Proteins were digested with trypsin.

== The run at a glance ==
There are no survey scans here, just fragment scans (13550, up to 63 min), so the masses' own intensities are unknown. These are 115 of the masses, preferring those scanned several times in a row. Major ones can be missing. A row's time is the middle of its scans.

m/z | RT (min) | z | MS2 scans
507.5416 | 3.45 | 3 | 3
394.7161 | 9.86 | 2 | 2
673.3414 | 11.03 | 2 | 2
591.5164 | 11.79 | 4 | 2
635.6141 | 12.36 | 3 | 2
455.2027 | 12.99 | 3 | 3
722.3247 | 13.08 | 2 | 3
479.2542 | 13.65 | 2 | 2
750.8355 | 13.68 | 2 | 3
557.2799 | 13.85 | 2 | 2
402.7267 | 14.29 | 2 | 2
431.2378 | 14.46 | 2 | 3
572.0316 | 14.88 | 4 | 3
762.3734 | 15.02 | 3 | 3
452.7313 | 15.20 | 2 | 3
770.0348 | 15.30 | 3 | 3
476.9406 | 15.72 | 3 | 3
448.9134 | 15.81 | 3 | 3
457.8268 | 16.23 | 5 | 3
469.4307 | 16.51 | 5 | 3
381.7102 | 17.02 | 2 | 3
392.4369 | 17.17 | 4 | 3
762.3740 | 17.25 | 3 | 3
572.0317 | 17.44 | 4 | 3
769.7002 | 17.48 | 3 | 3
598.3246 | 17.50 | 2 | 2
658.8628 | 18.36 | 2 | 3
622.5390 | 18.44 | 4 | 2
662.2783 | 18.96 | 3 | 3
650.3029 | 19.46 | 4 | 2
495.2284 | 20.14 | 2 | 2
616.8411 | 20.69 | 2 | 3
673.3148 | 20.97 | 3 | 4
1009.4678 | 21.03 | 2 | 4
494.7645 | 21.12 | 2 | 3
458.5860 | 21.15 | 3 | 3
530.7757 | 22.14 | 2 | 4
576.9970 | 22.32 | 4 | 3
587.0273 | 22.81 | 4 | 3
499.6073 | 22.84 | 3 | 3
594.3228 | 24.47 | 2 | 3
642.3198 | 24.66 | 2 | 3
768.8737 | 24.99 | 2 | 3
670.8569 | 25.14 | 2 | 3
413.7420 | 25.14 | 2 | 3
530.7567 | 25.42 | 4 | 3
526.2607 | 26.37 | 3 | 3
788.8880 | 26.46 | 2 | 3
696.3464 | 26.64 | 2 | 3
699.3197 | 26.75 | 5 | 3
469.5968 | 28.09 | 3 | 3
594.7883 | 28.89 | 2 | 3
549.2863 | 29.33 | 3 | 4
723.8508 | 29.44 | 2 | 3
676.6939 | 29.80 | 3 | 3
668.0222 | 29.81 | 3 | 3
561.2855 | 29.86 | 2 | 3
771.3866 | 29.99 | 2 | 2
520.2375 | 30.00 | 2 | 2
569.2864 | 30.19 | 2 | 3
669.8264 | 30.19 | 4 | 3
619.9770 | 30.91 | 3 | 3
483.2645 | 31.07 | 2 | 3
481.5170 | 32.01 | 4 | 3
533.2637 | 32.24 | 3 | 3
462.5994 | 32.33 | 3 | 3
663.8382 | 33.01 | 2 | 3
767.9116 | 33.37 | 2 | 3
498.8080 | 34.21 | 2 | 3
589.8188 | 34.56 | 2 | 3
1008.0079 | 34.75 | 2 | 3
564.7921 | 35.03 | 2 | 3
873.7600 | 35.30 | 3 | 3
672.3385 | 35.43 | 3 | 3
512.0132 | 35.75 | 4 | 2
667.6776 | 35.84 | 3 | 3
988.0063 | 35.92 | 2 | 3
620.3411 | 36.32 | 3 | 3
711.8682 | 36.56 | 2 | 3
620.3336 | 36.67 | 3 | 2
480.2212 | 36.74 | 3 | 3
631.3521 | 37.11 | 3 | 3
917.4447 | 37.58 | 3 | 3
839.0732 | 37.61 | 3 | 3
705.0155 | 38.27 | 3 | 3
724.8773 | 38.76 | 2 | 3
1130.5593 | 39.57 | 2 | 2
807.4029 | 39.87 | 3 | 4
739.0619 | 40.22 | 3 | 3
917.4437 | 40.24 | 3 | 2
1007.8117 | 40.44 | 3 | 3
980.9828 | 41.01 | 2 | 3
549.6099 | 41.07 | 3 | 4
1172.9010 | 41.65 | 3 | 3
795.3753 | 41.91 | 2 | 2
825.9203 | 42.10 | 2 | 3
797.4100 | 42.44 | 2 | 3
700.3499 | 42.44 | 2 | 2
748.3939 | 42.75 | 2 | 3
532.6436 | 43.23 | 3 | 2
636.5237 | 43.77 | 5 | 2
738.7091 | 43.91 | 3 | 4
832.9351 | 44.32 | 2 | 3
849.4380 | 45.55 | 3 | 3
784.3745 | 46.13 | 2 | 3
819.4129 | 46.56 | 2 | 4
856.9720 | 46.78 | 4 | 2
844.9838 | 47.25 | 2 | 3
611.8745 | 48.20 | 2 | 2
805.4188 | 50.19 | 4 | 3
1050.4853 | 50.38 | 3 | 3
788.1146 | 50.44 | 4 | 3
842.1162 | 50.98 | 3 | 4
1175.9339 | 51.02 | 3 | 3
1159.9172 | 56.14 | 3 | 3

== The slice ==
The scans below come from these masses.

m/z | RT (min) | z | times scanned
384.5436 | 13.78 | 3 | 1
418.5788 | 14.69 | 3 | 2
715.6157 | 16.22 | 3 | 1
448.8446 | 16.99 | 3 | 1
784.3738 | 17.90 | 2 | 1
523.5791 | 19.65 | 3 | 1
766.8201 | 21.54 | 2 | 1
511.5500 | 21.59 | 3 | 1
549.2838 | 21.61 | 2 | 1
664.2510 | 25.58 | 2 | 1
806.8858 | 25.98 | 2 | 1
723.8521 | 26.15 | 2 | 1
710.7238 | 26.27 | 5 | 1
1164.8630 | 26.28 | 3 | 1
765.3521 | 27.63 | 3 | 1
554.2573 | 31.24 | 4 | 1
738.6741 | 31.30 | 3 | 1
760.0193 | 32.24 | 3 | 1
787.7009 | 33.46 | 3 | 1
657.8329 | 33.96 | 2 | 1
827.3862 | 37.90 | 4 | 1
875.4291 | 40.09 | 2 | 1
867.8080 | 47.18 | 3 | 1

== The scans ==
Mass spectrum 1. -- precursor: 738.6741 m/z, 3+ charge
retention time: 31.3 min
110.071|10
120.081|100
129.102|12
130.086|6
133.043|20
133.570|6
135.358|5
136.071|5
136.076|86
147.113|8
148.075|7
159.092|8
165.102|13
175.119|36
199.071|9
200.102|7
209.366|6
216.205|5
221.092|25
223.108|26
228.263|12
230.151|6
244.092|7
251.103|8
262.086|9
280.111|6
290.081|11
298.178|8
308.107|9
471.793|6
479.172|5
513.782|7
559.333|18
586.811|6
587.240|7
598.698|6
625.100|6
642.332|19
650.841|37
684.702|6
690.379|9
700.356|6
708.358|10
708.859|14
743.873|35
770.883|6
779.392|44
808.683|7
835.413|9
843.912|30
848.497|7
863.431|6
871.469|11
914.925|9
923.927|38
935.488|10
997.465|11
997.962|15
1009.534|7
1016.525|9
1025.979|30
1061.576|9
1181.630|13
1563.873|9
Candidate: YGFC(cam)EAADQFHTLDEVRR, confident, 99%
Identified fragments:
110.071|10 "immonium H"
120.081|100 "immonium F"
129.102|12 "?"
130.086|6 "?"
133.043|20 "immonium C(cam)"
133.570|6 "?"
135.358|5 "?"
136.071|5 "?"
136.076|86 "immonium Y"
147.113|8 "?"
148.075|7 "?"
159.092|8 "?"
165.102|13 "?"
175.119|36 "y1"
199.071|9 "?"
200.102|7 "?"
209.366|6 "?"
216.205|5 "?"
221.092|25 "b2"
223.108|26 "?"
228.263|12 "?"
230.151|6 "?"
244.092|7 "internal DQ"
251.103|8 "?"
262.086|9 "internal C(cam)E-CO"
280.111|6 "internal FC(cam)-CO"
290.081|11 "internal C(cam)E"
298.178|8 "?"
308.107|9 "internal FC(cam)"
471.793|6 "?"
479.172|5 "?"
513.782|7 "?"
559.333|18 "y4"
586.811|6 "y9^2"
587.240|7 "?"
598.698|6 "?"
625.100|6 "?"
642.332|19 "y10-NH3^2"
650.841|37 "y10^2"
684.702|6 "?"
690.379|9 "?"
700.356|6 "?"
708.358|10 "y11^2"
708.859|14 "y11^2 isotope"
743.873|35 "y12^2"
770.883|6 "y13-NH3^2"
779.392|44 "y13^2"
808.683|7 "?"
835.413|9 "?"
843.912|30 "y14^2"
848.497|7 "?"
863.431|6 "?"
871.469|11 "y7-NH3"
914.925|9 "y15-H2O^2"
923.927|38 "y15^2"
935.488|10 "?"
997.465|11 "y16^2"
997.962|15 "y16^2 isotope"
1009.534|7 "?"
1016.525|9 "?"
1025.979|30 "y17^2"
1061.576|9 "?"
1181.630|13 "?"
1563.873|9 "?"

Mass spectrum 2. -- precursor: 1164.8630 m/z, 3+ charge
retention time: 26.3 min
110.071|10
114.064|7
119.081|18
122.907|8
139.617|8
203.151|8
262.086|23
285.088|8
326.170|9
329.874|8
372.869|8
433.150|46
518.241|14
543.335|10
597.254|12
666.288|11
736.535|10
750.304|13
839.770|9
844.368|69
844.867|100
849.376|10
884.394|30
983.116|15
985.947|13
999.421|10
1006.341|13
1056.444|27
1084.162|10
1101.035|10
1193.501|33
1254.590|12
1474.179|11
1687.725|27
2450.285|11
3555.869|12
Candidate: TC(cam)GNIPDLDHGDVKPSVPPYHHGDSVEFSC(cam)R, fairly confident, 90%
Identified fragments:
110.071|10 "immonium H"
114.064|7 "?"
119.081|18 "?"
122.907|8 "?"
139.617|8 "?"
203.151|8 "?"
262.086|23 "b2"
285.088|8 "?"
326.170|9 "internal IPD"
329.874|8 "?"
372.869|8 "?"
433.150|46 "b4"
518.241|14 "?"
543.335|10 "?"
597.254|12 "y10^2"
666.288|11 "?"
736.535|10 "?"
750.304|13 "?"
839.770|9 "?"
844.368|69 "y14^2"
844.867|100 "y14^2 isotope"
849.376|10 "?"
884.394|30 "y7"
983.116|15 "?"
985.947|13 "y17^2"
999.421|10 "y8"
1006.341|13 "?"
1056.444|27 "y9"
1084.162|10 "?"
1101.035|10 "?"
1193.501|33 "y10"
1254.590|12 "?"
1474.179|11 "y26^2"
1687.725|27 "y14"
2450.285|11 "?"
3555.869|12 "?"

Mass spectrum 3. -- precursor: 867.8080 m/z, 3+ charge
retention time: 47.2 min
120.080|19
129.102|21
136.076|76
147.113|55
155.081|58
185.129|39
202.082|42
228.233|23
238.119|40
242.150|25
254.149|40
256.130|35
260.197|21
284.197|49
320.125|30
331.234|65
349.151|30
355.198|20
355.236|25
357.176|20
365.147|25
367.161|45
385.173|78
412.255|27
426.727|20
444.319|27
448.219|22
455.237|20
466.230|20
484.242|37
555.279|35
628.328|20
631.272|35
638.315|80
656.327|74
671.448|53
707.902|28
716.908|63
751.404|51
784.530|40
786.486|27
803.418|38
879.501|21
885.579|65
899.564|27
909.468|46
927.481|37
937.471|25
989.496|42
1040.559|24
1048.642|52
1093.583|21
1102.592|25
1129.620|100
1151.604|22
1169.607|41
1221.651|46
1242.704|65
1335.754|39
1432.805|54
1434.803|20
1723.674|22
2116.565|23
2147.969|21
Candidate: PGVTEATITGLEPGTEYTIQVIALK, confident, 99%
Identified fragments:
120.080|19 "?"
129.102|21 "y1-H2O"
136.076|76 "immonium Y"
147.113|55 "y1"
155.081|58 "b2"
185.129|39 "internal IA"
202.082|42 "?"
228.233|23 "?"
238.119|40 "internal PGT-H2O"
242.150|25 "internal IQ"
254.149|40 "b3"
256.130|35 "internal PGT"
260.197|21 "y2"
284.197|49 "internal VIA"
320.125|30 "?"
331.234|65 "y3"
349.151|30 "?"
355.198|20 "b4"
355.236|25 "?"
357.176|20 "?"
365.147|25 "?"
367.161|45 "?"
385.173|78 "internal EPGT"
412.255|27 "internal QVIA"
426.727|20 "?"
444.319|27 "y4"
448.219|22 "?"
455.237|20 "?"
466.230|20 "b5-H2O"
484.242|37 "b5"
555.279|35 "b6"
628.328|20 "a7"
631.272|35 "?"
638.315|80 "b7-H2O"
656.327|74 "b7"
671.448|53 "y6"
707.902|28 "y13-H2O^2"
716.908|63 "y13^2"
751.404|51 "b8-H2O"
784.530|40 "y7"
786.486|27 "?"
803.418|38 "?"
879.501|21 "?"
885.579|65 "y8"
899.564|27 "?"
909.468|46 "b10-H2O"
927.481|37 "b10"
937.471|25 "?"
989.496|42 "?"
1040.559|24 "b11"
1048.642|52 "y9"
1093.583|21 "?"
1102.592|25 "?"
1129.620|100 "?"
1151.604|22 "b12-H2O"
1169.607|41 "b12"
1221.651|46 "?"
1242.704|65 "?"
1335.754|39 "y12"
1432.805|54 "y13"
1434.803|20 "?"
1723.674|22 "?"
2116.565|23 "?"
2147.969|21 "?"

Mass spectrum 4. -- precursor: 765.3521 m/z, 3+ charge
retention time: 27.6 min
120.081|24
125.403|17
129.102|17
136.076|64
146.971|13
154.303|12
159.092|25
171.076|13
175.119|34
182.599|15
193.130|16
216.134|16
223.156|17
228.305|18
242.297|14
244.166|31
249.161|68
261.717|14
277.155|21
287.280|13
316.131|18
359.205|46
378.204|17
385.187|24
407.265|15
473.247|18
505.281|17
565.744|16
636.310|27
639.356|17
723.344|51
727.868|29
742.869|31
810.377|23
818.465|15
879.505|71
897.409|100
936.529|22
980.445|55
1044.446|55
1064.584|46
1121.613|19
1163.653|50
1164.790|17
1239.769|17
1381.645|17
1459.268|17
Candidate: LYTSPTWSQSVM(ox)SSSYNPSR, confident, 99%
Identified fragments:
120.081|24 "?"
125.403|17 "?"
129.102|17 "?"
136.076|64 "immonium Y"
146.971|13 "?"
154.303|12 "?"
159.092|25 "immonium W"
171.076|13 "?"
175.119|34 "y1"
182.599|15 "?"
193.130|16 "?"
216.134|16 "?"
223.156|17 "?"
228.305|18 "?"
242.297|14 "?"
244.166|31 "?"
249.161|68 "a2"
261.717|14 "?"
277.155|21 "b2"
287.280|13 "?"
316.131|18 "?"
359.205|46 "y3"
378.204|17 "b3"
385.187|24 "internal PTW"
407.265|15 "?"
473.247|18 "y4"
505.281|17 "?"
565.744|16 "?"
636.310|27 "y5"
639.356|17 "?"
723.344|51 "y6"
727.868|29 "?"
742.869|31 "?"
810.377|23 "y7"
818.465|15 "?"
879.505|71 "?"
897.409|100 "y8"
936.529|22 "?"
980.445|55 "y9-CH4SO"
1044.446|55 "y9"
1064.584|46 "?"
1121.613|19 "?"
1163.653|50 "?"
1164.790|17 "?"
1239.769|17 "?"
1381.645|17 "y13-CH4SO"
1459.268|17 "?"

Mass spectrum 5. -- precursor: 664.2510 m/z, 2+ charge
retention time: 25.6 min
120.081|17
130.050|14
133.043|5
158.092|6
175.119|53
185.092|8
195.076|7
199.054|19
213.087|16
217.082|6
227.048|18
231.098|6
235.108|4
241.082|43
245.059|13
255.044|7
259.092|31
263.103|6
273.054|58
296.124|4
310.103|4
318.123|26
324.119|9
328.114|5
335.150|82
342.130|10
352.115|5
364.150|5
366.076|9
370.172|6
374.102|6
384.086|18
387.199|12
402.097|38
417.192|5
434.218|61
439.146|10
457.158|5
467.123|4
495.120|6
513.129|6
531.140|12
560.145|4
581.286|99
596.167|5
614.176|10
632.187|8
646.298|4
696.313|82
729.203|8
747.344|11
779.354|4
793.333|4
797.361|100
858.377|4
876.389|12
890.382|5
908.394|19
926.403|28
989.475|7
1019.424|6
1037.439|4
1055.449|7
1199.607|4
Candidate: C(pyrocam)EEETDFVC(cam)R, leaning, 75%
Identified fragments:
120.081|17 "immonium F"
130.050|14 "?"
133.043|5 "immonium C(cam)"
158.092|6 "y1-NH3"
175.119|53 "y1"
185.092|8 "?"
195.076|7 "?"
199.054|19 "?"
213.087|16 "internal ET-H2O"
217.082|6 "internal TD"
227.048|18 "?"
231.098|6 "internal ET"
235.108|4 "internal DF-CO"
241.082|43 "internal EE-H2O"
245.059|13 "a2"
255.044|7 "b2-H2O"
259.092|31 "internal EE"
263.103|6 "internal DF"
273.054|58 "b2"
296.124|4 "?"
310.103|4 "?"
318.123|26 "y2-NH3"
324.119|9 "?"
328.114|5 "?"
335.150|82 "y2"
342.130|10 "?"
352.115|5 "?"
364.150|5 "internal TDF"
366.076|9 "?"
370.172|6 "?"
374.102|6 "a3"
384.086|18 "b3-H2O"
387.199|12 "?"
402.097|38 "b3"
417.192|5 "y3-NH3"
434.218|61 "y3"
439.146|10 "?"
457.158|5 "?"
467.123|4 "?"
495.120|6 "?"
513.129|6 "b4-H2O"
531.140|12 "b4"
560.145|4 "?"
581.286|99 "y4"
596.167|5 "?"
614.176|10 "b5-H2O"
632.187|8 "b5"
646.298|4 "?"
696.313|82 "y5"
729.203|8 "b6-H2O"
747.344|11 "?"
779.354|4 "y6-H2O"
793.333|4 "?"
797.361|100 "y6"
858.377|4 "?"
876.389|12 "?"
890.382|5 "?"
908.394|19 "y7-H2O"
926.403|28 "y7"
989.475|7 "?"
1019.424|6 "?"
1037.439|4 "y8-H2O"
1055.449|7 "y8"
1199.607|4 "?"

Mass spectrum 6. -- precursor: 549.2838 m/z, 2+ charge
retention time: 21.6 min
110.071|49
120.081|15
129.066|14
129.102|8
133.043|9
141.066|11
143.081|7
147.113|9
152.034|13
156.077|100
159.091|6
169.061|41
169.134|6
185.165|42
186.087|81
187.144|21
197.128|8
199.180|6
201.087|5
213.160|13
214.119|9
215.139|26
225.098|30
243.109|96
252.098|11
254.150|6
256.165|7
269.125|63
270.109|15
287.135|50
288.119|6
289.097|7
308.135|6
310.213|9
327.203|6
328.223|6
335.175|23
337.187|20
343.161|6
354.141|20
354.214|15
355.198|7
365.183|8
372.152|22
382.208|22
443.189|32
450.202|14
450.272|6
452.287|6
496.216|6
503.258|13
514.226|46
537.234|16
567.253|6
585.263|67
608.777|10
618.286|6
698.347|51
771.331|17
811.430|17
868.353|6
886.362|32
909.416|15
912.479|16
Candidate: GQTLLAAAESH, confident, 99%
Identified fragments:
110.071|49 "immonium H"
120.081|15 "?"
129.066|14 "?"
129.102|8 "?"
133.043|9 "?"
141.066|11 "?"
143.081|7 "internal AA"
147.113|9 "?"
152.034|13 "?"
156.077|100 "y1"
159.091|6 "?"
169.061|41 "b2-NH3"
169.134|6 "?"
185.165|42 "?"
186.087|81 "b2"
187.144|21 "internal TL-CO"
197.128|8 "internal TL-H2O"
199.180|6 "?"
201.087|5 "internal AE"
213.160|13 "?"
214.119|9 "internal AAA"
215.139|26 "internal TL"
225.098|30 "y2-H2O"
243.109|96 "y2"
252.098|11 "?"
254.150|6 "?"
256.165|7 "internal LAA"
269.125|63 "b3-H2O"
270.109|15 "b3-NH3"
287.135|50 "b3"
288.119|6 "internal AES"
289.097|7 "?"
308.135|6 "?"
310.213|9 "internal TLL-H2O"
327.203|6 "internal LAAA"
328.223|6 "internal TLL"
335.175|23 "?"
337.187|20 "?"
343.161|6 "internal AAAE"
354.141|20 "y3-H2O"
354.214|15 "?"
355.198|7 "?"
365.183|8 "?"
372.152|22 "y3"
382.208|22 "b4-H2O"
443.189|32 "y4"
450.202|14 "?"
450.272|6 "?"
452.287|6 "?"
496.216|6 "y5-H2O"
503.258|13 "?"
514.226|46 "y5"
537.234|16 "?"
567.253|6 "y6-H2O"
585.263|67 "y6"
608.777|10 "?"
618.286|6 "?"
698.347|51 "y7"
771.331|17 "?"
811.430|17 "y8"
868.353|6 "?"
886.362|32 "?"
909.416|15 "?"
912.479|16 "y9"

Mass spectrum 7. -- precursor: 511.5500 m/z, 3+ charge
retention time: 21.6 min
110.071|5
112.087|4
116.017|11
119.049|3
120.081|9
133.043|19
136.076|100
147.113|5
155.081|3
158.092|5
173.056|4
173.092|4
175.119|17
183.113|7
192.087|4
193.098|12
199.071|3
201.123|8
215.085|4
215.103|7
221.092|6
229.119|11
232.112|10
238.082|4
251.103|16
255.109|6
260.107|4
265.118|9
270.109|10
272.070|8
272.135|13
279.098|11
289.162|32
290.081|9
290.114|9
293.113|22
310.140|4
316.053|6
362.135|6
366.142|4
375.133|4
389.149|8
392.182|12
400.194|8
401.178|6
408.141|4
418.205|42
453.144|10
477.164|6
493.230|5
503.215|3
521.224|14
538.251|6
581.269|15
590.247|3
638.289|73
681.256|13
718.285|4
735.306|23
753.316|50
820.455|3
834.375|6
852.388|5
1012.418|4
Candidate: LDYEC(cam)VDGYENR, confident, 99%
Identified fragments:
110.071|5 "?"
112.087|4 "immonium R-NH3"
116.017|11 "?"
119.049|3 "?"
120.081|9 "?"
133.043|19 "immonium C(cam)"
136.076|100 "immonium Y"
147.113|5 "?"
155.081|3 "?"
158.092|5 "y1-NH3"
173.056|4 "internal DG"
173.092|4 "?"
175.119|17 "y1"
183.113|7 "?"
192.087|4 "?"
193.098|12 "internal GY-CO"
199.071|3 "?"
201.123|8 "a2"
215.085|4 "?"
215.103|7 "internal VD"
221.092|6 "internal GY"
229.119|11 "b2"
232.112|10 "internal C(cam)V-CO"
238.082|4 "?"
251.103|16 "internal DY-CO"
255.109|6 "?"
260.107|4 "internal C(cam)V"
265.118|9 "internal YE-CO"
270.109|10 "?"
272.070|8 "internal EC(cam)-H2O"
272.135|13 "y2-NH3"
279.098|11 "internal DY"
289.162|32 "y2"
290.081|9 "internal EC(cam)"
290.114|9 "?"
293.113|22 "internal YE"
310.140|4 "?"
316.053|6 "?"
362.135|6 "?"
366.142|4 "?"
375.133|4 "internal C(cam)VD"
389.149|8 "internal EC(cam)V"
392.182|12 "b3"
400.194|8 "y3-H2O"
401.178|6 "y3-NH3"
408.141|4 "internal DYE"
418.205|42 "y3"
453.144|10 "internal YEC(cam)"
477.164|6 "?"
493.230|5 "a4"
503.215|3 "b4-H2O"
521.224|14 "b4"
538.251|6 "?"
581.269|15 "y4"
590.247|3 "?"
638.289|73 "y5"
681.256|13 "b5"
718.285|4 "?"
735.306|23 "y6-H2O"
753.316|50 "y6"
820.455|3 "?"
834.375|6 "y7-H2O"
852.388|5 "y7"
1012.418|4 "y8"

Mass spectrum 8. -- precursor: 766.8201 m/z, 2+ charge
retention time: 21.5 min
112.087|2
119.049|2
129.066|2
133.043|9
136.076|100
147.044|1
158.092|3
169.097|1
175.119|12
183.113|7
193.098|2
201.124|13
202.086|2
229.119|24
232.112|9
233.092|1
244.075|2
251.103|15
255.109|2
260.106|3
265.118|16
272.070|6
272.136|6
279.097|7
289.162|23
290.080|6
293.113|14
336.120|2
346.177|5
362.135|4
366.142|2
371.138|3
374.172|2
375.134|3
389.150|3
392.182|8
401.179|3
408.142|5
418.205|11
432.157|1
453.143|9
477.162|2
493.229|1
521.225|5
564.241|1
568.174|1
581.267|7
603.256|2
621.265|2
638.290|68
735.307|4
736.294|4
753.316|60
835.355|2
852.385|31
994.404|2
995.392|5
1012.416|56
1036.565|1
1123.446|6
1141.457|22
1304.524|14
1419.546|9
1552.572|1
Same neutral mass as scan 7, in a different charge state and at about the same time. The peaks in common include scan 7's y1, y2, y3, y4, y5, y6, y7 and y8.
Candidate: LDYEC(cam)VDGYENR, confident, 99%
Identified fragments:
112.087|2 "immonium R-NH3"
119.049|2 "?"
129.066|2 "?"
133.043|9 "immonium C(cam)"
136.076|100 "immonium Y"
147.044|1 "?"
158.092|3 "y1-NH3"
169.097|1 "?"
175.119|12 "y1"
183.113|7 "?"
193.098|2 "?"
201.124|13 "a2"
202.086|2 "?"
229.119|24 "b2"
232.112|9 "internal C(cam)V-CO"
233.092|1 "?"
244.075|2 "?"
251.103|15 "internal DY-CO"
255.109|2 "?"
260.106|3 "internal C(cam)V"
265.118|16 "internal YE-CO"
272.070|6 "internal EC(cam)-H2O"
272.136|6 "y2-NH3"
279.097|7 "internal DY"
289.162|23 "y2"
290.080|6 "internal EC(cam)"
293.113|14 "internal YE"
336.120|2 "internal DGY"
346.177|5 "?"
362.135|4 "?"
366.142|2 "?"
371.138|3 "internal EC(cam)V-H2O"
374.172|2 "b3-H2O"
375.134|3 "internal C(cam)VD"
389.150|3 "internal EC(cam)V"
392.182|8 "b3"
401.179|3 "y3-NH3"
408.142|5 "internal DYE"
418.205|11 "y3"
432.157|1 "internal C(cam)VDG"
453.143|9 "internal YEC(cam)"
477.162|2 "?"
493.229|1 "a4"
521.225|5 "b4"
564.241|1 "y4-NH3"
568.174|1 "internal DYEC(cam)"
581.267|7 "y4"
603.256|2 "?"
621.265|2 "y5-NH3"
638.290|68 "y5"
735.307|4 "y6-H2O"
736.294|4 "y6-NH3"
753.316|60 "y6"
835.355|2 "y7-NH3"
852.385|31 "y7"
994.404|2 "y8-H2O"
995.392|5 "y8-NH3"
1012.416|56 "y8"
1036.565|1 "?"
1123.446|6 "y9-H2O"
1141.457|22 "y9"
1304.524|14 "y10"
1419.546|9 "y11"
1552.572|1 "?"

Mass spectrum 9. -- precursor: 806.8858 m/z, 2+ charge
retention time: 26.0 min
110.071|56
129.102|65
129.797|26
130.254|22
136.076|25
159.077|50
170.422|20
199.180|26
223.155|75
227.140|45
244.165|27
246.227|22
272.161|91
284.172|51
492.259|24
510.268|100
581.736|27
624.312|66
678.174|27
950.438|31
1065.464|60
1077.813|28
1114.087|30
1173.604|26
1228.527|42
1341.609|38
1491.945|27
Candidate: SAILYDYYNPEHK, confident, 99%
Identified fragments:
110.071|56 "immonium H"
129.102|65 "y1-H2O"
129.797|26 "?"
130.254|22 "?"
136.076|25 "immonium Y"
159.077|50 "b2"
170.422|20 "?"
199.180|26 "?"
223.155|75 "?"
227.140|45 "?"
244.165|27 "a3"
246.227|22 "?"
272.161|91 "b3"
284.172|51 "y2"
492.259|24 "y4-H2O"
510.268|100 "y4"
581.736|27 "?"
624.312|66 "y5"
678.174|27 "?"
950.438|31 "y7"
1065.464|60 "y8"
1077.813|28 "?"
1114.087|30 "?"
1173.604|26 "?"
1228.527|42 "y9"
1341.609|38 "y10"
1491.945|27 "?"

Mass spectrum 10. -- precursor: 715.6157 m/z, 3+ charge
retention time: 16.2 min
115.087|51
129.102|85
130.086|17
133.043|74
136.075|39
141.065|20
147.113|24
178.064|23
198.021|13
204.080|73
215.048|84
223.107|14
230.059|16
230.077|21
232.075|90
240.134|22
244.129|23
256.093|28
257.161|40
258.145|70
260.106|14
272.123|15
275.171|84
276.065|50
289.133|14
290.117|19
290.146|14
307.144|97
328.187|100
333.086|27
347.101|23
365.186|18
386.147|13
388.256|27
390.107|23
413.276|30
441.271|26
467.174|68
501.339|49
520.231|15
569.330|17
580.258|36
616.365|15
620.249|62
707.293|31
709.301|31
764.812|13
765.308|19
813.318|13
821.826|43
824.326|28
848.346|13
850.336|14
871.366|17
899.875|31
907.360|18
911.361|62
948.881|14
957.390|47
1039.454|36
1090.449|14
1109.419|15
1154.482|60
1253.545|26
Candidate: AC(cam)DGVNDC(cam)VDKSDELC(cam)C(cam)K, confident, 99%
Identified fragments:
115.087|51 "?"
129.102|85 "y1-H2O"
130.086|17 "y1-NH3"
133.043|74 "immonium C(cam)"
136.075|39 "?"
141.065|20 "?"
147.113|24 "y1"
178.064|23 "?"
198.021|13 "?"
204.080|73 "a2"
215.048|84 "?"
223.107|14 "?"
230.059|16 "?"
230.077|21 "internal ND"
232.075|90 "b2"
240.134|22 "?"
244.129|23 "internal DK"
256.093|28 "?"
257.161|40 "?"
258.145|70 "?"
260.106|14 "internal C(cam)V"
272.123|15 "internal DGV"
275.171|84 "?"
276.065|50 "internal C(cam)D"
289.133|14 "y2-H2O"
290.117|19 "y2-NH3"
290.146|14 "?"
307.144|97 "y2"
328.187|100 "?"
333.086|27 "internal C(cam)DG"
347.101|23 "b3"
365.186|18 "?"
386.147|13 "?"
388.256|27 "?"
390.107|23 "internal NDC(cam)"
413.276|30 "?"
441.271|26 "?"
467.174|68 "y3"
501.339|49 "?"
520.231|15 "y8^2"
569.330|17 "?"
580.258|36 "y4"
616.365|15 "?"
620.249|62 "?"
707.293|31 "y11^2"
709.301|31 "y5"
764.812|13 "y12^2"
765.308|19 "y12^2 isotope"
813.318|13 "y13-NH3^2"
821.826|43 "y13^2"
824.326|28 "y6"
848.346|13 "?"
850.336|14 "?"
871.366|17 "y14^2"
899.875|31 "y15^2"
907.360|18 "?"
911.361|62 "y7"
948.881|14 "y16-NH3^2"
957.390|47 "y16^2"
1039.454|36 "y8"
1090.449|14 "?"
1109.419|15 "?"
1154.482|60 "y9"
1253.545|26 "y10"

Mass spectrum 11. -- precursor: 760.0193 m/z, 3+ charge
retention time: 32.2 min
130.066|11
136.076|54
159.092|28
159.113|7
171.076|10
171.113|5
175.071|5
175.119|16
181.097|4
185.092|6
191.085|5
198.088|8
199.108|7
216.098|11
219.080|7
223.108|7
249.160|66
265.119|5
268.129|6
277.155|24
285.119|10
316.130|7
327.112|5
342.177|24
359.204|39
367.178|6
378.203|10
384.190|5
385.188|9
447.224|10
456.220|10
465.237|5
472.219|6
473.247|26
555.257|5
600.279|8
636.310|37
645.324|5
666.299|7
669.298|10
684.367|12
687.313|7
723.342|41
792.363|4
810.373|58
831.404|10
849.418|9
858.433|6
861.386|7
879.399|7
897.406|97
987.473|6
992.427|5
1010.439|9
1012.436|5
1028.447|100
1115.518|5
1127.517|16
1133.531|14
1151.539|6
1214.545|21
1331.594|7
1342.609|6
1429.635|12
Against scan 4, the neutral mass is about 16.00 Da lighter. Recurring here: that scan's b3, y1, y3, y4, y5, y6, y7 and y8. Shifted by that mass: scan 4's y9 to 1028.447.
Candidate: LYTSPTWSQSVMSSSYNPSR, confident, 99%
Identified fragments:
130.066|11 "?"
136.076|54 "immonium Y"
159.092|28 "immonium W"
159.113|7 "?"
171.076|10 "?"
171.113|5 "internal PT-CO"
175.071|5 "internal SS"
175.119|16 "y1"
181.097|4 "internal PT-H2O"
185.092|6 "internal SP"
191.085|5 "internal MS-CO"
198.088|8 "internal SQ-H2O"
199.108|7 "internal PT"
216.098|11 "internal SQ"
219.080|7 "internal MS"
223.108|7 "?"
249.160|66 "a2"
265.119|5 "internal YT"
268.129|6 "?"
277.155|24 "b2"
285.119|10 "?"
316.130|7 "?"
327.112|5 "?"
342.177|24 "y3-NH3"
359.204|39 "y3"
367.178|6 "internal PTW-H2O"
378.203|10 "b3"
384.190|5 "?"
385.188|9 "internal PTW"
447.224|10 "b4-H2O"
456.220|10 "y4-NH3"
465.237|5 "b4"
472.219|6 "internal SPTW"
473.247|26 "y4"
555.257|5 "y10-H2O^2"
600.279|8 "internal PTWSQ"
636.310|37 "y5"
645.324|5 "b6-H2O"
666.299|7 "?"
669.298|10 "?"
684.367|12 "?"
687.313|7 "internal PTWSQS"
723.342|41 "y6"
792.363|4 "y7-H2O"
810.373|58 "y7"
831.404|10 "b7-H2O"
849.418|9 "b7"
858.433|6 "?"
861.386|7 "?"
879.399|7 "y8-H2O"
897.406|97 "y8"
987.473|6 "?"
992.427|5 "?"
1010.439|9 "y9-H2O"
1012.436|5 "?"
1028.447|100 "y9"
1115.518|5 "?"
1127.517|16 "y10"
1133.531|14 "b10-H2O"
1151.539|6 "b10"
1214.545|21 "y11"
1331.594|7 "?"
1342.609|6 "y12"
1429.635|12 "y13"

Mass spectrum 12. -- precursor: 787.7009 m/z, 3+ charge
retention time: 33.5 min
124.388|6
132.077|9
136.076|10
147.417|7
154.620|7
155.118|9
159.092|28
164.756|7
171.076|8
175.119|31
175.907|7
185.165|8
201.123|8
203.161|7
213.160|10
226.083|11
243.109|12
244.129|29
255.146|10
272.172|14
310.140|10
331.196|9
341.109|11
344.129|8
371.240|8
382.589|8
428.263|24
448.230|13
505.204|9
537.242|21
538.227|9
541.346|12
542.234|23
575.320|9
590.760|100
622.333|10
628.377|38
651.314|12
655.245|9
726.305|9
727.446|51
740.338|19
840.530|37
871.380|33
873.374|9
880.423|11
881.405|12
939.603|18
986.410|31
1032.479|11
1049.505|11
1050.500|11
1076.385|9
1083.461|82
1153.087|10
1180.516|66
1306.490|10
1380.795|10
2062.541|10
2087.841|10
Candidate: LDGN(deam)HITQTSLPPDMYEC(cam)LR, fairly confident, 85%
Identified fragments:
124.388|6 "?"
132.077|9 "?"
136.076|10 "immonium Y"
147.417|7 "?"
154.620|7 "?"
155.118|9 "?"
159.092|28 "?"
164.756|7 "?"
171.076|8 "?"
175.119|31 "y1"
175.907|7 "?"
185.165|8 "?"
201.123|8 "a2"
203.161|7 "?"
213.160|10 "?"
226.083|11 "?"
243.109|12 "?"
244.129|29 "?"
255.146|10 "?"
272.172|14 "?"
310.140|10 "internal PPD"
331.196|9 "?"
341.109|11 "?"
344.129|8 "internal PDM"
371.240|8 "?"
382.589|8 "?"
428.263|24 "?"
448.230|13 "y3"
505.204|9 "?"
537.242|21 "?"
538.227|9 "b5"
541.346|12 "?"
542.234|23 "y8^2"
575.320|9 "?"
590.760|100 "y9^2"
622.333|10 "?"
628.377|38 "?"
651.314|12 "b6"
655.245|9 "?"
726.305|9 "?"
727.446|51 "?"
740.338|19 "y5"
840.530|37 "?"
871.380|33 "y6"
873.374|9 "?"
880.423|11 "b8"
881.405|12 "?"
939.603|18 "?"
986.410|31 "y7"
1032.479|11 "?"
1049.505|11 "?"
1050.500|11 "?"
1076.385|9 "?"
1083.461|82 "y8"
1153.087|10 "?"
1180.516|66 "y9"
1306.490|10 "?"
1380.795|10 "?"
2062.541|10 "?"
2087.841|10 "?"

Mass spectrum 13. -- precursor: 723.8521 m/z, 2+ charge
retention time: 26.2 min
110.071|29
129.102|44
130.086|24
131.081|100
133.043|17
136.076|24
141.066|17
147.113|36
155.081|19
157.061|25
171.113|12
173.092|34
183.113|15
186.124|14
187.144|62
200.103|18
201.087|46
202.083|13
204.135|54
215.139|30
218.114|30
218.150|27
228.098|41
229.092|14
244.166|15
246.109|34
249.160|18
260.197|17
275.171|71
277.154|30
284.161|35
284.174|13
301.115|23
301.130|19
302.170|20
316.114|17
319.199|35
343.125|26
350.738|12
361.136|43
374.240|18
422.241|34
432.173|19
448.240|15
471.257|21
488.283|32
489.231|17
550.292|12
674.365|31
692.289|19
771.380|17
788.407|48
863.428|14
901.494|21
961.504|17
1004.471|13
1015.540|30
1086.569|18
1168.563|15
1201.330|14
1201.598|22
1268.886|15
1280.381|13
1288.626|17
Candidate: (cam)-TSDANINWNNLK, fairly confident, 90%
Identified fragments:
110.071|29 "?"
129.102|44 "y1-H2O"
130.086|24 "y1-NH3"
131.081|100 "a1"
133.043|17 "?"
136.076|24 "?"
141.066|17 "?"
147.113|36 "y1"
155.081|19 "?"
157.061|25 "?"
171.113|12 "?"
173.092|34 "?"
183.113|15 "?"
186.124|14 "?"
187.144|62 "?"
200.103|18 "?"
201.087|46 "?"
202.083|13 "?"
204.135|54 "?"
215.139|30 "?"
218.114|30 "a2"
218.150|27 "?"
228.098|41 "b2-H2O"
229.092|14 "?"
244.166|15 "?"
246.109|34 "b2"
249.160|18 "?"
260.197|17 "y2"
275.171|71 "?"
277.154|30 "?"
284.161|35 "?"
284.174|13 "?"
301.115|23 "internal DAN"
301.130|19 "?"
302.170|20 "?"
316.114|17 "?"
319.199|35 "?"
343.125|26 "b3-H2O"
350.738|12 "?"
361.136|43 "b3"
374.240|18 "y3"
422.241|34 "?"
432.173|19 "b4"
448.240|15 "?"
471.257|21 "y4-NH3"
488.283|32 "y4"
489.231|17 "?"
550.292|12 "?"
674.365|31 "y5"
692.289|19 "?"
771.380|17 "y6-NH3"
788.407|48 "y6"
863.428|14 "?"
901.494|21 "y7"
961.504|17 "?"
1004.471|13 "?"
1015.540|30 "y8"
1086.569|18 "y9"
1168.563|15 "?"
1201.330|14 "?"
1201.598|22 "y10"
1268.886|15 "?"
1280.381|13 "?"
1288.626|17 "y11"

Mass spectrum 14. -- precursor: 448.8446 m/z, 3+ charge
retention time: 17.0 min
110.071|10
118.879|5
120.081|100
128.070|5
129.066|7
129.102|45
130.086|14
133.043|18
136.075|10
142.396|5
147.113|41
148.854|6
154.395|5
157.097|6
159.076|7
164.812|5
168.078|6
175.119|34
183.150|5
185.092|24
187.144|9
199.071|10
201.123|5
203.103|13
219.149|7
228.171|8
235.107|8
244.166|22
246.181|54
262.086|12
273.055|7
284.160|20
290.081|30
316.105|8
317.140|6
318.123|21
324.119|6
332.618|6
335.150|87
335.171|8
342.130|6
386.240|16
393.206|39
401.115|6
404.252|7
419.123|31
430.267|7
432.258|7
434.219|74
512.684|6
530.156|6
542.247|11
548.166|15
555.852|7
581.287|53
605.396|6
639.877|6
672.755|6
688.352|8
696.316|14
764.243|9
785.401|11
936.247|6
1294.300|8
Candidate: C(cam)EEETDFVC(cam)R, confident, 99%
Identified fragments:
110.071|10 "?"
118.879|5 "?"
120.081|100 "immonium F"
128.070|5 "?"
129.066|7 "?"
129.102|45 "?"
130.086|14 "?"
133.043|18 "a1"
136.075|10 "?"
142.396|5 "?"
147.113|41 "?"
148.854|6 "?"
154.395|5 "?"
157.097|6 "?"
159.076|7 "?"
164.812|5 "?"
168.078|6 "y2^2"
175.119|34 "y1"
183.150|5 "?"
185.092|24 "?"
187.144|9 "?"
199.071|10 "?"
201.123|5 "?"
203.103|13 "?"
219.149|7 "?"
228.171|8 "?"
235.107|8 "?"
244.166|22 "?"
246.181|54 "?"
262.086|12 "a2"
273.055|7 "?"
284.160|20 "?"
290.081|30 "b2"
316.105|8 "?"
317.140|6 "y2-H2O"
318.123|21 "y2-NH3"
324.119|6 "?"
332.618|6 "?"
335.150|87 "y2"
335.171|8 "?"
342.130|6 "?"
386.240|16 "?"
393.206|39 "?"
401.115|6 "b3-H2O"
404.252|7 "?"
419.123|31 "b3"
430.267|7 "?"
432.258|7 "?"
434.219|74 "y3"
512.684|6 "?"
530.156|6 "b4-H2O"
542.247|11 "?"
548.166|15 "b4"
555.852|7 "?"
581.287|53 "y4"
605.396|6 "?"
639.877|6 "?"
672.755|6 "?"
688.352|8 "?"
696.316|14 "y5"
764.243|9 "b6"
785.401|11 "?"
936.247|6 "?"
1294.300|8 "?"

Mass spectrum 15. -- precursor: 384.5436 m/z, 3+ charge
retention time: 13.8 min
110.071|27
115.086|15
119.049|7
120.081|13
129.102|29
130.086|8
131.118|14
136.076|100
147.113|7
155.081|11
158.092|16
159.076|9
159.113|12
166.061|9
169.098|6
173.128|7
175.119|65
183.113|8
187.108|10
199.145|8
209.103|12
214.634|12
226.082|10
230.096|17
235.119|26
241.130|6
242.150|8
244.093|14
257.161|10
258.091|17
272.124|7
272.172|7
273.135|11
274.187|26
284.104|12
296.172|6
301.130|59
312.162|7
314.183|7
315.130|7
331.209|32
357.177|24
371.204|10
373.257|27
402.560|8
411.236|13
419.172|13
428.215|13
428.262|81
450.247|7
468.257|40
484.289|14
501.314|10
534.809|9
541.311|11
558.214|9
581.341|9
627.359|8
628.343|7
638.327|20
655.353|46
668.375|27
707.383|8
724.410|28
Candidate: LQDAPS(-h2o)GQVVR, fairly confident, 90%
Identified fragments:
110.071|27 "?"
115.086|15 "?"
119.049|7 "?"
120.081|13 "?"
129.102|29 "?"
130.086|8 "?"
131.118|14 "?"
136.076|100 "?"
147.113|7 "?"
155.081|11 "?"
158.092|16 "y1-NH3"
159.076|9 "?"
159.113|12 "?"
166.061|9 "?"
169.098|6 "?"
173.128|7 "?"
175.119|65 "y1"
183.113|8 "?"
187.108|10 "?"
199.145|8 "?"
209.103|12 "?"
214.634|12 "?"
226.082|10 "?"
230.096|17 "?"
235.119|26 "?"
241.130|6 "?"
242.150|8 "b2"
244.093|14 "?"
257.161|10 "y2-NH3"
258.091|17 "?"
272.124|7 "?"
272.172|7 "?"
273.135|11 "?"
274.187|26 "y2"
284.104|12 "?"
296.172|6 "?"
301.130|59 "?"
312.162|7 "?"
314.183|7 "y6^2"
315.130|7 "internal QDA"
331.209|32 "?"
357.177|24 "b3"
371.204|10 "?"
373.257|27 "y3"
402.560|8 "?"
411.236|13 "?"
419.172|13 "?"
428.215|13 "b4"
428.262|81 "?"
450.247|7 "?"
468.257|40 "?"
484.289|14 "y4-NH3"
501.314|10 "y4"
534.809|9 "?"
541.311|11 "y5-NH3"
558.214|9 "?"
581.341|9 "?"
627.359|8 "y6"
628.343|7 "?"
638.327|20 "?"
655.353|46 "?"
668.375|27 "?"
707.383|8 "y7-NH3"
724.410|28 "y7"

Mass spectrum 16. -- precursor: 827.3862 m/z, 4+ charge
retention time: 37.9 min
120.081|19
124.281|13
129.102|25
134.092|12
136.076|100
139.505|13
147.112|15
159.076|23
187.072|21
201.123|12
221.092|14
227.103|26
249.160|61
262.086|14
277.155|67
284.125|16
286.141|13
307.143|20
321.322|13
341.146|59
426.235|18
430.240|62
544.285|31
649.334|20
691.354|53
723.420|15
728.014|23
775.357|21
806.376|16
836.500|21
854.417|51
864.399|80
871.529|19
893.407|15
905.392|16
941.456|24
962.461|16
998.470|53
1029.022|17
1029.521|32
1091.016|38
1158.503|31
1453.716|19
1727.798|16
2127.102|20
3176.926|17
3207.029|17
Candidate: IYVDAVINHMTGSGVSAGTSSTC(cam)GSYFNPGTR, fairly confident, 90%
Identified fragments:
120.081|19 "immonium F"
124.281|13 "?"
129.102|25 "?"
134.092|12 "?"
136.076|100 "immonium Y"
139.505|13 "?"
147.112|15 "?"
159.076|23 "internal TG"
187.072|21 "internal DA"
201.123|12 "?"
221.092|14 "?"
227.103|26 "?"
249.160|61 "a2"
262.086|14 "internal TC(cam)"
277.155|67 "b2"
284.125|16 "?"
286.141|13 "internal VDA"
307.143|20 "?"
321.322|13 "?"
341.146|59 "?"
426.235|18 "?"
430.240|62 "y4"
544.285|31 "y5"
649.334|20 "?"
691.354|53 "y6"
723.420|15 "?"
728.014|23 "?"
775.357|21 "?"
806.376|16 "?"
836.500|21 "?"
854.417|51 "y7"
864.399|80 "?"
871.529|19 "?"
893.407|15 "?"
905.392|16 "?"
941.456|24 "y8"
962.461|16 "?"
998.470|53 "y9"
1029.022|17 "?"
1029.521|32 "?"
1091.016|38 "?"
1158.503|31 "y10"
1453.716|19 "?"
1727.798|16 "?"
2127.102|20 "?"
3176.926|17 "?"
3207.029|17 "?"

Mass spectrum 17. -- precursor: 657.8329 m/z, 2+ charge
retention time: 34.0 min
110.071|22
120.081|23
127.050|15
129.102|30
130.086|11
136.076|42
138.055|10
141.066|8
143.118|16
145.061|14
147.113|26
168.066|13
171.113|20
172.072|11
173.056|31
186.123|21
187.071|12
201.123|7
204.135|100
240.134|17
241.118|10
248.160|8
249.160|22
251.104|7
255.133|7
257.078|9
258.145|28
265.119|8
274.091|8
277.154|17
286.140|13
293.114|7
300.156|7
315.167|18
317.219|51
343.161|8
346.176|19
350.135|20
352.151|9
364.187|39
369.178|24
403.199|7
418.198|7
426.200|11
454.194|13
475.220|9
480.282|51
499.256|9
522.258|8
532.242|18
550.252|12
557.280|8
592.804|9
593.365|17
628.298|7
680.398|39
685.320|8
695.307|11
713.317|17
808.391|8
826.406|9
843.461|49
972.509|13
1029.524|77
Candidate: N(deam)GIGEYSLYIGK, confident, 98%
Identified fragments:
110.071|22 "?"
120.081|23 "?"
127.050|15 "?"
129.102|30 "y1-H2O"
130.086|11 "y1-NH3"
136.076|42 "immonium Y"
138.055|10 "?"
141.066|8 "?"
143.118|16 "internal GI-CO"
145.061|14 "a2"
147.113|26 "y1"
168.066|13 "?"
171.113|20 "internal GI"
172.072|11 "?"
173.056|31 "b2"
186.123|21 "y2-H2O"
187.071|12 "internal GE"
201.123|7 "internal SL"
204.135|100 "y2"
240.134|17 "?"
241.118|10 "?"
248.160|8 "?"
249.160|22 "internal LY-CO"
251.104|7 "internal YS"
255.133|7 "?"
257.078|9 "?"
258.145|28 "a3"
265.119|8 "internal EY-CO"
274.091|8 "?"
277.154|17 "internal LY"
286.140|13 "b3"
293.114|7 "internal EY"
300.156|7 "internal IGE"
315.167|18 "a4"
317.219|51 "y3"
343.161|8 "b4"
346.176|19 "internal YSL-H2O"
350.135|20 "internal GEY"
352.151|9 "?"
364.187|39 "internal YSL"
369.178|24 "?"
403.199|7 "?"
418.198|7 "?"
426.200|11 "?"
454.194|13 "b5-H2O"
475.220|9 "?"
480.282|51 "y4"
499.256|9 "?"
522.258|8 "?"
532.242|18 "?"
550.252|12 "?"
557.280|8 "?"
592.804|9 "?"
593.365|17 "y5"
628.298|7 "?"
680.398|39 "y6"
685.320|8 "?"
695.307|11 "?"
713.317|17 "?"
808.391|8 "?"
826.406|9 "?"
843.461|49 "y7"
972.509|13 "y8"
1029.524|77 "y9"

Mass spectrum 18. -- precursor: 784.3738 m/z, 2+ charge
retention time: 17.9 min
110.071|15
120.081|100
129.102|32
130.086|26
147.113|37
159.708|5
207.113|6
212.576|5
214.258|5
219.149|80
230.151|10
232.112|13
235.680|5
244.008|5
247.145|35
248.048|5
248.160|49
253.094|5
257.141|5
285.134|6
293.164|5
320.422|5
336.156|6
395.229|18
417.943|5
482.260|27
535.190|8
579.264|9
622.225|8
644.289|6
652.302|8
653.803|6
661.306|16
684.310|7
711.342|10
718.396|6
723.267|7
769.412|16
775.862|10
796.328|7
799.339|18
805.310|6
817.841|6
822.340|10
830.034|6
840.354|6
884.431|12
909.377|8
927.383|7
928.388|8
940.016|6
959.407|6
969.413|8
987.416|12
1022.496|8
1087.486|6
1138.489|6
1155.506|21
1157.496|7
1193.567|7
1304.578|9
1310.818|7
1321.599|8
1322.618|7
Candidate: FVEGNHDSTVSFTK, confident, 99%
Identified fragments:
110.071|15 "immonium H"
120.081|100 "immonium F"
129.102|32 "y1-H2O"
130.086|26 "y1-NH3"
147.113|37 "y1"
159.708|5 "?"
207.113|6 "?"
212.576|5 "?"
214.258|5 "?"
219.149|80 "a2"
230.151|10 "y2-H2O"
232.112|13 "?"
235.680|5 "?"
244.008|5 "?"
247.145|35 "b2"
248.048|5 "?"
248.160|49 "y2"
253.094|5 "internal HD"
257.141|5 "?"
285.134|6 "?"
293.164|5 "?"
320.422|5 "?"
336.156|6 "internal SFT"
395.229|18 "y3"
417.943|5 "?"
482.260|27 "y4"
535.190|8 "?"
579.264|9 "?"
622.225|8 "?"
644.289|6 "?"
652.302|8 "y12-H2O^2"
653.803|6 "?"
661.306|16 "y12^2"
684.310|7 "b6"
711.342|10 "?"
718.396|6 "?"
723.267|7 "?"
769.412|16 "y7"
775.862|10 "prec-NH3^2"
796.328|7 "?"
799.339|18 "b7"
805.310|6 "?"
817.841|6 "?"
822.340|10 "?"
830.034|6 "?"
840.354|6 "?"
884.431|12 "y8"
909.377|8 "?"
927.383|7 "?"
928.388|8 "?"
940.016|6 "?"
959.407|6 "?"
969.413|8 "b9-H2O"
987.416|12 "b9"
1022.496|8 "?"
1087.486|6 "?"
1138.489|6 "?"
1155.506|21 "b11-H2O"
1157.496|7 "?"
1193.567|7 "?"
1304.578|9 "y12-NH3"
1310.818|7 "?"
1321.599|8 "y12"
1322.618|7 "?"

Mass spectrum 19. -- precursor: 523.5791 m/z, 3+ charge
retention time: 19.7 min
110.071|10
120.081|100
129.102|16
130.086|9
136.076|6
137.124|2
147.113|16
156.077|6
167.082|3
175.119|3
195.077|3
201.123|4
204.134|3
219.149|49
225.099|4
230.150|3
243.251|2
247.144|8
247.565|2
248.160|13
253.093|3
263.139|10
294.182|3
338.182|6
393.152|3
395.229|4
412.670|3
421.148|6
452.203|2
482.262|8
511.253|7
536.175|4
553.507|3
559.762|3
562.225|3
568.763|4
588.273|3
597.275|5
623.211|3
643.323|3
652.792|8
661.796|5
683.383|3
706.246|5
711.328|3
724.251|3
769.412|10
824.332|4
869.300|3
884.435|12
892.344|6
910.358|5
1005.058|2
Compared with scan 18, this peptide measures about 0.98 Da heavier. Shared peaks include scan 18's b2, y1, y2, y3, y4, y7 and y8. Moved by the same mass, divided by the ion's charge: scan 18's y12^2 to 661.796.
Candidate: FVEGN(deam)HDSTVSFTK, confident, 98%
Identified fragments:
110.071|10 "immonium H"
120.081|100 "immonium F"
129.102|16 "y1-H2O"
130.086|9 "y1-NH3"
136.076|6 "?"
137.124|2 "?"
147.113|16 "y1"
156.077|6 "?"
167.082|3 "?"
175.119|3 "?"
195.077|3 "?"
201.123|4 "internal TV"
204.134|3 "?"
219.149|49 "a2"
225.099|4 "internal N(deam)H-CO"
230.150|3 "y2-H2O"
243.251|2 "?"
247.144|8 "b2"
247.565|2 "?"
248.160|13 "y2"
253.093|3 "internal N(deam)H"
263.139|10 "?"
294.182|3 "?"
338.182|6 "?"
393.152|3 "?"
395.229|4 "y3"
412.670|3 "?"
421.148|6 "?"
452.203|2 "?"
482.262|8 "y4"
511.253|7 "y9^2"
536.175|4 "?"
553.507|3 "?"
559.762|3 "y10-H2O^2"
562.225|3 "?"
568.763|4 "y10^2"
588.273|3 "y11-H2O^2"
597.275|5 "y11^2"
623.211|3 "?"
643.323|3 "?"
652.792|8 "y12-H2O^2"
661.796|5 "y12^2"
683.383|3 "?"
706.246|5 "?"
711.328|3 "y13^2"
724.251|3 "?"
769.412|10 "y7"
824.332|4 "?"
869.300|3 "?"
884.435|12 "y8"
892.344|6 "?"
910.358|5 "?"
1005.058|2 "?"

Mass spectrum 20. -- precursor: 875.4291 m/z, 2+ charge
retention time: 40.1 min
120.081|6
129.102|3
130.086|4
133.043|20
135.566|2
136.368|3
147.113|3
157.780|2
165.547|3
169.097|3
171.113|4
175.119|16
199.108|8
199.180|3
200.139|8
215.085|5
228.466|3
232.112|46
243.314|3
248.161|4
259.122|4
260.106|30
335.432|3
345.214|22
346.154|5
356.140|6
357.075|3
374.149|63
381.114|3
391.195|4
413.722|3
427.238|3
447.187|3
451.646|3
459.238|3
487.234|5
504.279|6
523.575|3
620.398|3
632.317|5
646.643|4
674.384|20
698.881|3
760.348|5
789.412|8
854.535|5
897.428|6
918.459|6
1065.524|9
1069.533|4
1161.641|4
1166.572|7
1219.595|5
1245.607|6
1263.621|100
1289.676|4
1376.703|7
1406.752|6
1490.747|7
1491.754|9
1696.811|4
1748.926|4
Candidate: C(cam)VNLPTFEDAVLTDR, confident, 99%
Identified fragments:
120.081|6 "immonium F"
129.102|3 "?"
130.086|4 "?"
133.043|20 "a1"
135.566|2 "?"
136.368|3 "?"
147.113|3 "?"
157.780|2 "?"
165.547|3 "?"
169.097|3 "?"
171.113|4 "internal AV"
175.119|16 "y1"
199.108|8 "internal PT"
199.180|3 "?"
200.139|8 "?"
215.085|5 "?"
228.466|3 "?"
232.112|46 "a2"
243.314|3 "?"
248.161|4 "?"
259.122|4 "?"
260.106|30 "b2"
335.432|3 "?"
345.214|22 "?"
346.154|5 "a3"
356.140|6 "b3-H2O"
357.075|3 "?"
374.149|63 "b3"
381.114|3 "?"
391.195|4 "y3"
413.722|3 "?"
427.238|3 "?"
447.187|3 "?"
451.646|3 "?"
459.238|3 "a4"
487.234|5 "b4"
504.279|6 "y4"
523.575|3 "?"
620.398|3 "?"
632.317|5 "y11^2"
646.643|4 "?"
674.384|20 "y6"
698.881|3 "?"
760.348|5 "?"
789.412|8 "y7"
854.535|5 "?"
897.428|6 "?"
918.459|6 "y8"
1065.524|9 "y9"
1069.533|4 "?"
1161.641|4 "?"
1166.572|7 "y10"
1219.595|5 "?"
1245.607|6 "y11-H2O"
1263.621|100 "y11"
1289.676|4 "?"
1376.703|7 "y12"
1406.752|6 "?"
1490.747|7 "y13"
1491.754|9 "y13 isotope"
1696.811|4 "?"
1748.926|4 "?"

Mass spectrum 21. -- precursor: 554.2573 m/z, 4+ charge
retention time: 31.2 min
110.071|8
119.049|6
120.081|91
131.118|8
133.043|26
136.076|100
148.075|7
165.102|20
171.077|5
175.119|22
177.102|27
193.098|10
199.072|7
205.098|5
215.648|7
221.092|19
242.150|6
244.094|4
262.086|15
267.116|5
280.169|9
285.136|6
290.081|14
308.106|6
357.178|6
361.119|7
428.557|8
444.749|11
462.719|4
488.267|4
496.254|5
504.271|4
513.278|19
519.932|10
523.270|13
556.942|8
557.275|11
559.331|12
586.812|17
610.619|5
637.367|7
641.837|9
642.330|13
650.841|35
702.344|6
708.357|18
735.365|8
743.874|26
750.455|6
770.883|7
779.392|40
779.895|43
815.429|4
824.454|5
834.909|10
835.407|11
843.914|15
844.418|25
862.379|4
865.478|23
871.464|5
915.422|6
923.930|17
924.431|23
The same neutral mass as scan 1, at another charge and at about the same time. Shared peaks include that scan's y4, y9^2, y10^2, y11^2, y12^2, y13^2, y14^2 and y15^2.
Candidate: YGFC(cam)EAADQFHTLDEVRR, confident, 99%
Identified fragments:
110.071|8 "immonium H"
119.049|6 "?"
120.081|91 "immonium F"
131.118|8 "?"
133.043|26 "immonium C(cam)"
136.076|100 "immonium Y"
148.075|7 "?"
165.102|20 "?"
171.077|5 "?"
175.119|22 "y1"
177.102|27 "internal GF-CO"
193.098|10 "a2"
199.072|7 "?"
205.098|5 "internal GF"
215.648|7 "y3^2"
221.092|19 "b2"
242.150|6 "?"
244.094|4 "internal DQ"
262.086|15 "internal C(cam)E-CO"
267.116|5 "?"
280.169|9 "y4^2"
285.136|6 "internal FH"
290.081|14 "internal C(cam)E"
308.106|6 "internal FC(cam)"
357.178|6 "?"
361.119|7 "internal C(cam)EA"
428.557|8 "?"
444.749|11 "y7^2"
462.719|4 "?"
488.267|4 "?"
496.254|5 "y12^3"
504.271|4 "y8-H2O^2"
513.278|19 "y8^2"
519.932|10 "y13^3"
523.270|13 "?"
556.942|8 "?"
557.275|11 "?"
559.331|12 "y4"
586.812|17 "y9^2"
610.619|5 "?"
637.367|7 "?"
641.837|9 "y10-H2O^2"
642.330|13 "y10-NH3^2"
650.841|35 "y10^2"
702.344|6 "?"
708.357|18 "y11^2"
735.365|8 "y12-NH3^2"
743.874|26 "y12^2"
750.455|6 "?"
770.883|7 "y13-NH3^2"
779.392|40 "y13^2"
779.895|43 "y13^2 isotope"
815.429|4 "?"
824.454|5 "?"
834.909|10 "y14-H2O^2"
835.407|11 "y14-NH3^2"
843.914|15 "y14^2"
844.418|25 "y14^2 isotope"
862.379|4 "?"
865.478|23 "?"
871.464|5 "y7-NH3"
915.422|6 "y15-NH3^2"
923.930|17 "y15^2"
924.431|23 "y15^2 isotope"

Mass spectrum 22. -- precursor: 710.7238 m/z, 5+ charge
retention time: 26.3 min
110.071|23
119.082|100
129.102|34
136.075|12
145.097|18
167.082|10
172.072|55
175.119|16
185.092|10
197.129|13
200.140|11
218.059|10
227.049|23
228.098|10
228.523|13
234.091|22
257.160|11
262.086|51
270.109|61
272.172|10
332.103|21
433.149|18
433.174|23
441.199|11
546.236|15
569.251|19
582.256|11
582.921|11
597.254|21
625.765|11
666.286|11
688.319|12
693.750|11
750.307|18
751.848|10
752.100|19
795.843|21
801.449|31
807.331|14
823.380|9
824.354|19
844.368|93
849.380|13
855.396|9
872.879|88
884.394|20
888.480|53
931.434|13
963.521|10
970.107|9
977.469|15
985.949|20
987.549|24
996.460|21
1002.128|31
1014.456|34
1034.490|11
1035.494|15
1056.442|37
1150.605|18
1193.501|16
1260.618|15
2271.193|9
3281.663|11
Candidate: unknown

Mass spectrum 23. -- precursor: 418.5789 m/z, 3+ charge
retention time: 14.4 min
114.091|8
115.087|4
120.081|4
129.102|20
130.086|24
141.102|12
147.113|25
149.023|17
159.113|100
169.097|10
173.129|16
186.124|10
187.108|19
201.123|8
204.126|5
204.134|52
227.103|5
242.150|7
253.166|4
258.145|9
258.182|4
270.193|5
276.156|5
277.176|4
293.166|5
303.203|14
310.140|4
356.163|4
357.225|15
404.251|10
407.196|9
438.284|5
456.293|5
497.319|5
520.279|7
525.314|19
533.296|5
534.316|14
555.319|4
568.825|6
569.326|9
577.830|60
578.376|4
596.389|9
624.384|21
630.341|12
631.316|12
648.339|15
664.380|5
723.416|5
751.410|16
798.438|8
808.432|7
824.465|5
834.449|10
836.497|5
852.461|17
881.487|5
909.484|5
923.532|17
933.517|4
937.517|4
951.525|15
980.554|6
Candidate: unidentified

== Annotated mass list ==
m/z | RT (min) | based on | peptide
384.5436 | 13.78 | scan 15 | LQDAPS(-h2o)GQVVR
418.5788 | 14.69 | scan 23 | unknown
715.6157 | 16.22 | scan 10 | AC(cam)DGVNDC(cam)VDKSDELC(cam)C(cam)K
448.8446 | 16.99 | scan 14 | C(cam)EEETDFVC(cam)R
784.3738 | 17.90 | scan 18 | FVEGNHDSTVSFTK
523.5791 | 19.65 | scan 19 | FVEGN(deam)HDSTVSFTK
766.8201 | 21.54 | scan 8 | LDYEC(cam)VDGYENR
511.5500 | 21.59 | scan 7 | LDYEC(cam)VDGYENR
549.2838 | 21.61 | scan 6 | GQTLLAAAESH
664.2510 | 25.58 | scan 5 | C(pyrocam)EEETDFVC(cam)R (uncertain)
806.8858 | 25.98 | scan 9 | SAILYDYYNPEHK
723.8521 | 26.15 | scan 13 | (cam)-TSDANINWNNLK
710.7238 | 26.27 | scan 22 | unknown
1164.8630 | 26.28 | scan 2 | TC(cam)GNIPDLDHGDVKPSVPPYHHGDSVEFSC(cam)R
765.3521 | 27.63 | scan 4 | LYTSPTWSQSVM(ox)SSSYNPSR
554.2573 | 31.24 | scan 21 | YGFC(cam)EAADQFHTLDEVRR
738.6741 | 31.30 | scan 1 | YGFC(cam)EAADQFHTLDEVRR
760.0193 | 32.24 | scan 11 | LYTSPTWSQSVMSSSYNPSR
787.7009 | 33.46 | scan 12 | LDGN(deam)HITQTSLPPDMYEC(cam)LR
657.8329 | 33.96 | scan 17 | N(deam)GIGEYSLYIGK
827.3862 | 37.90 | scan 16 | IYVDAVINHMTGSGVSAGTSSTC(cam)GSYFNPGTR
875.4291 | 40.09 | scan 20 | C(cam)VNLPTFEDAVLTDR
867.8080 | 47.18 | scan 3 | PGVTEATITGLEPGTEYTIQVIALK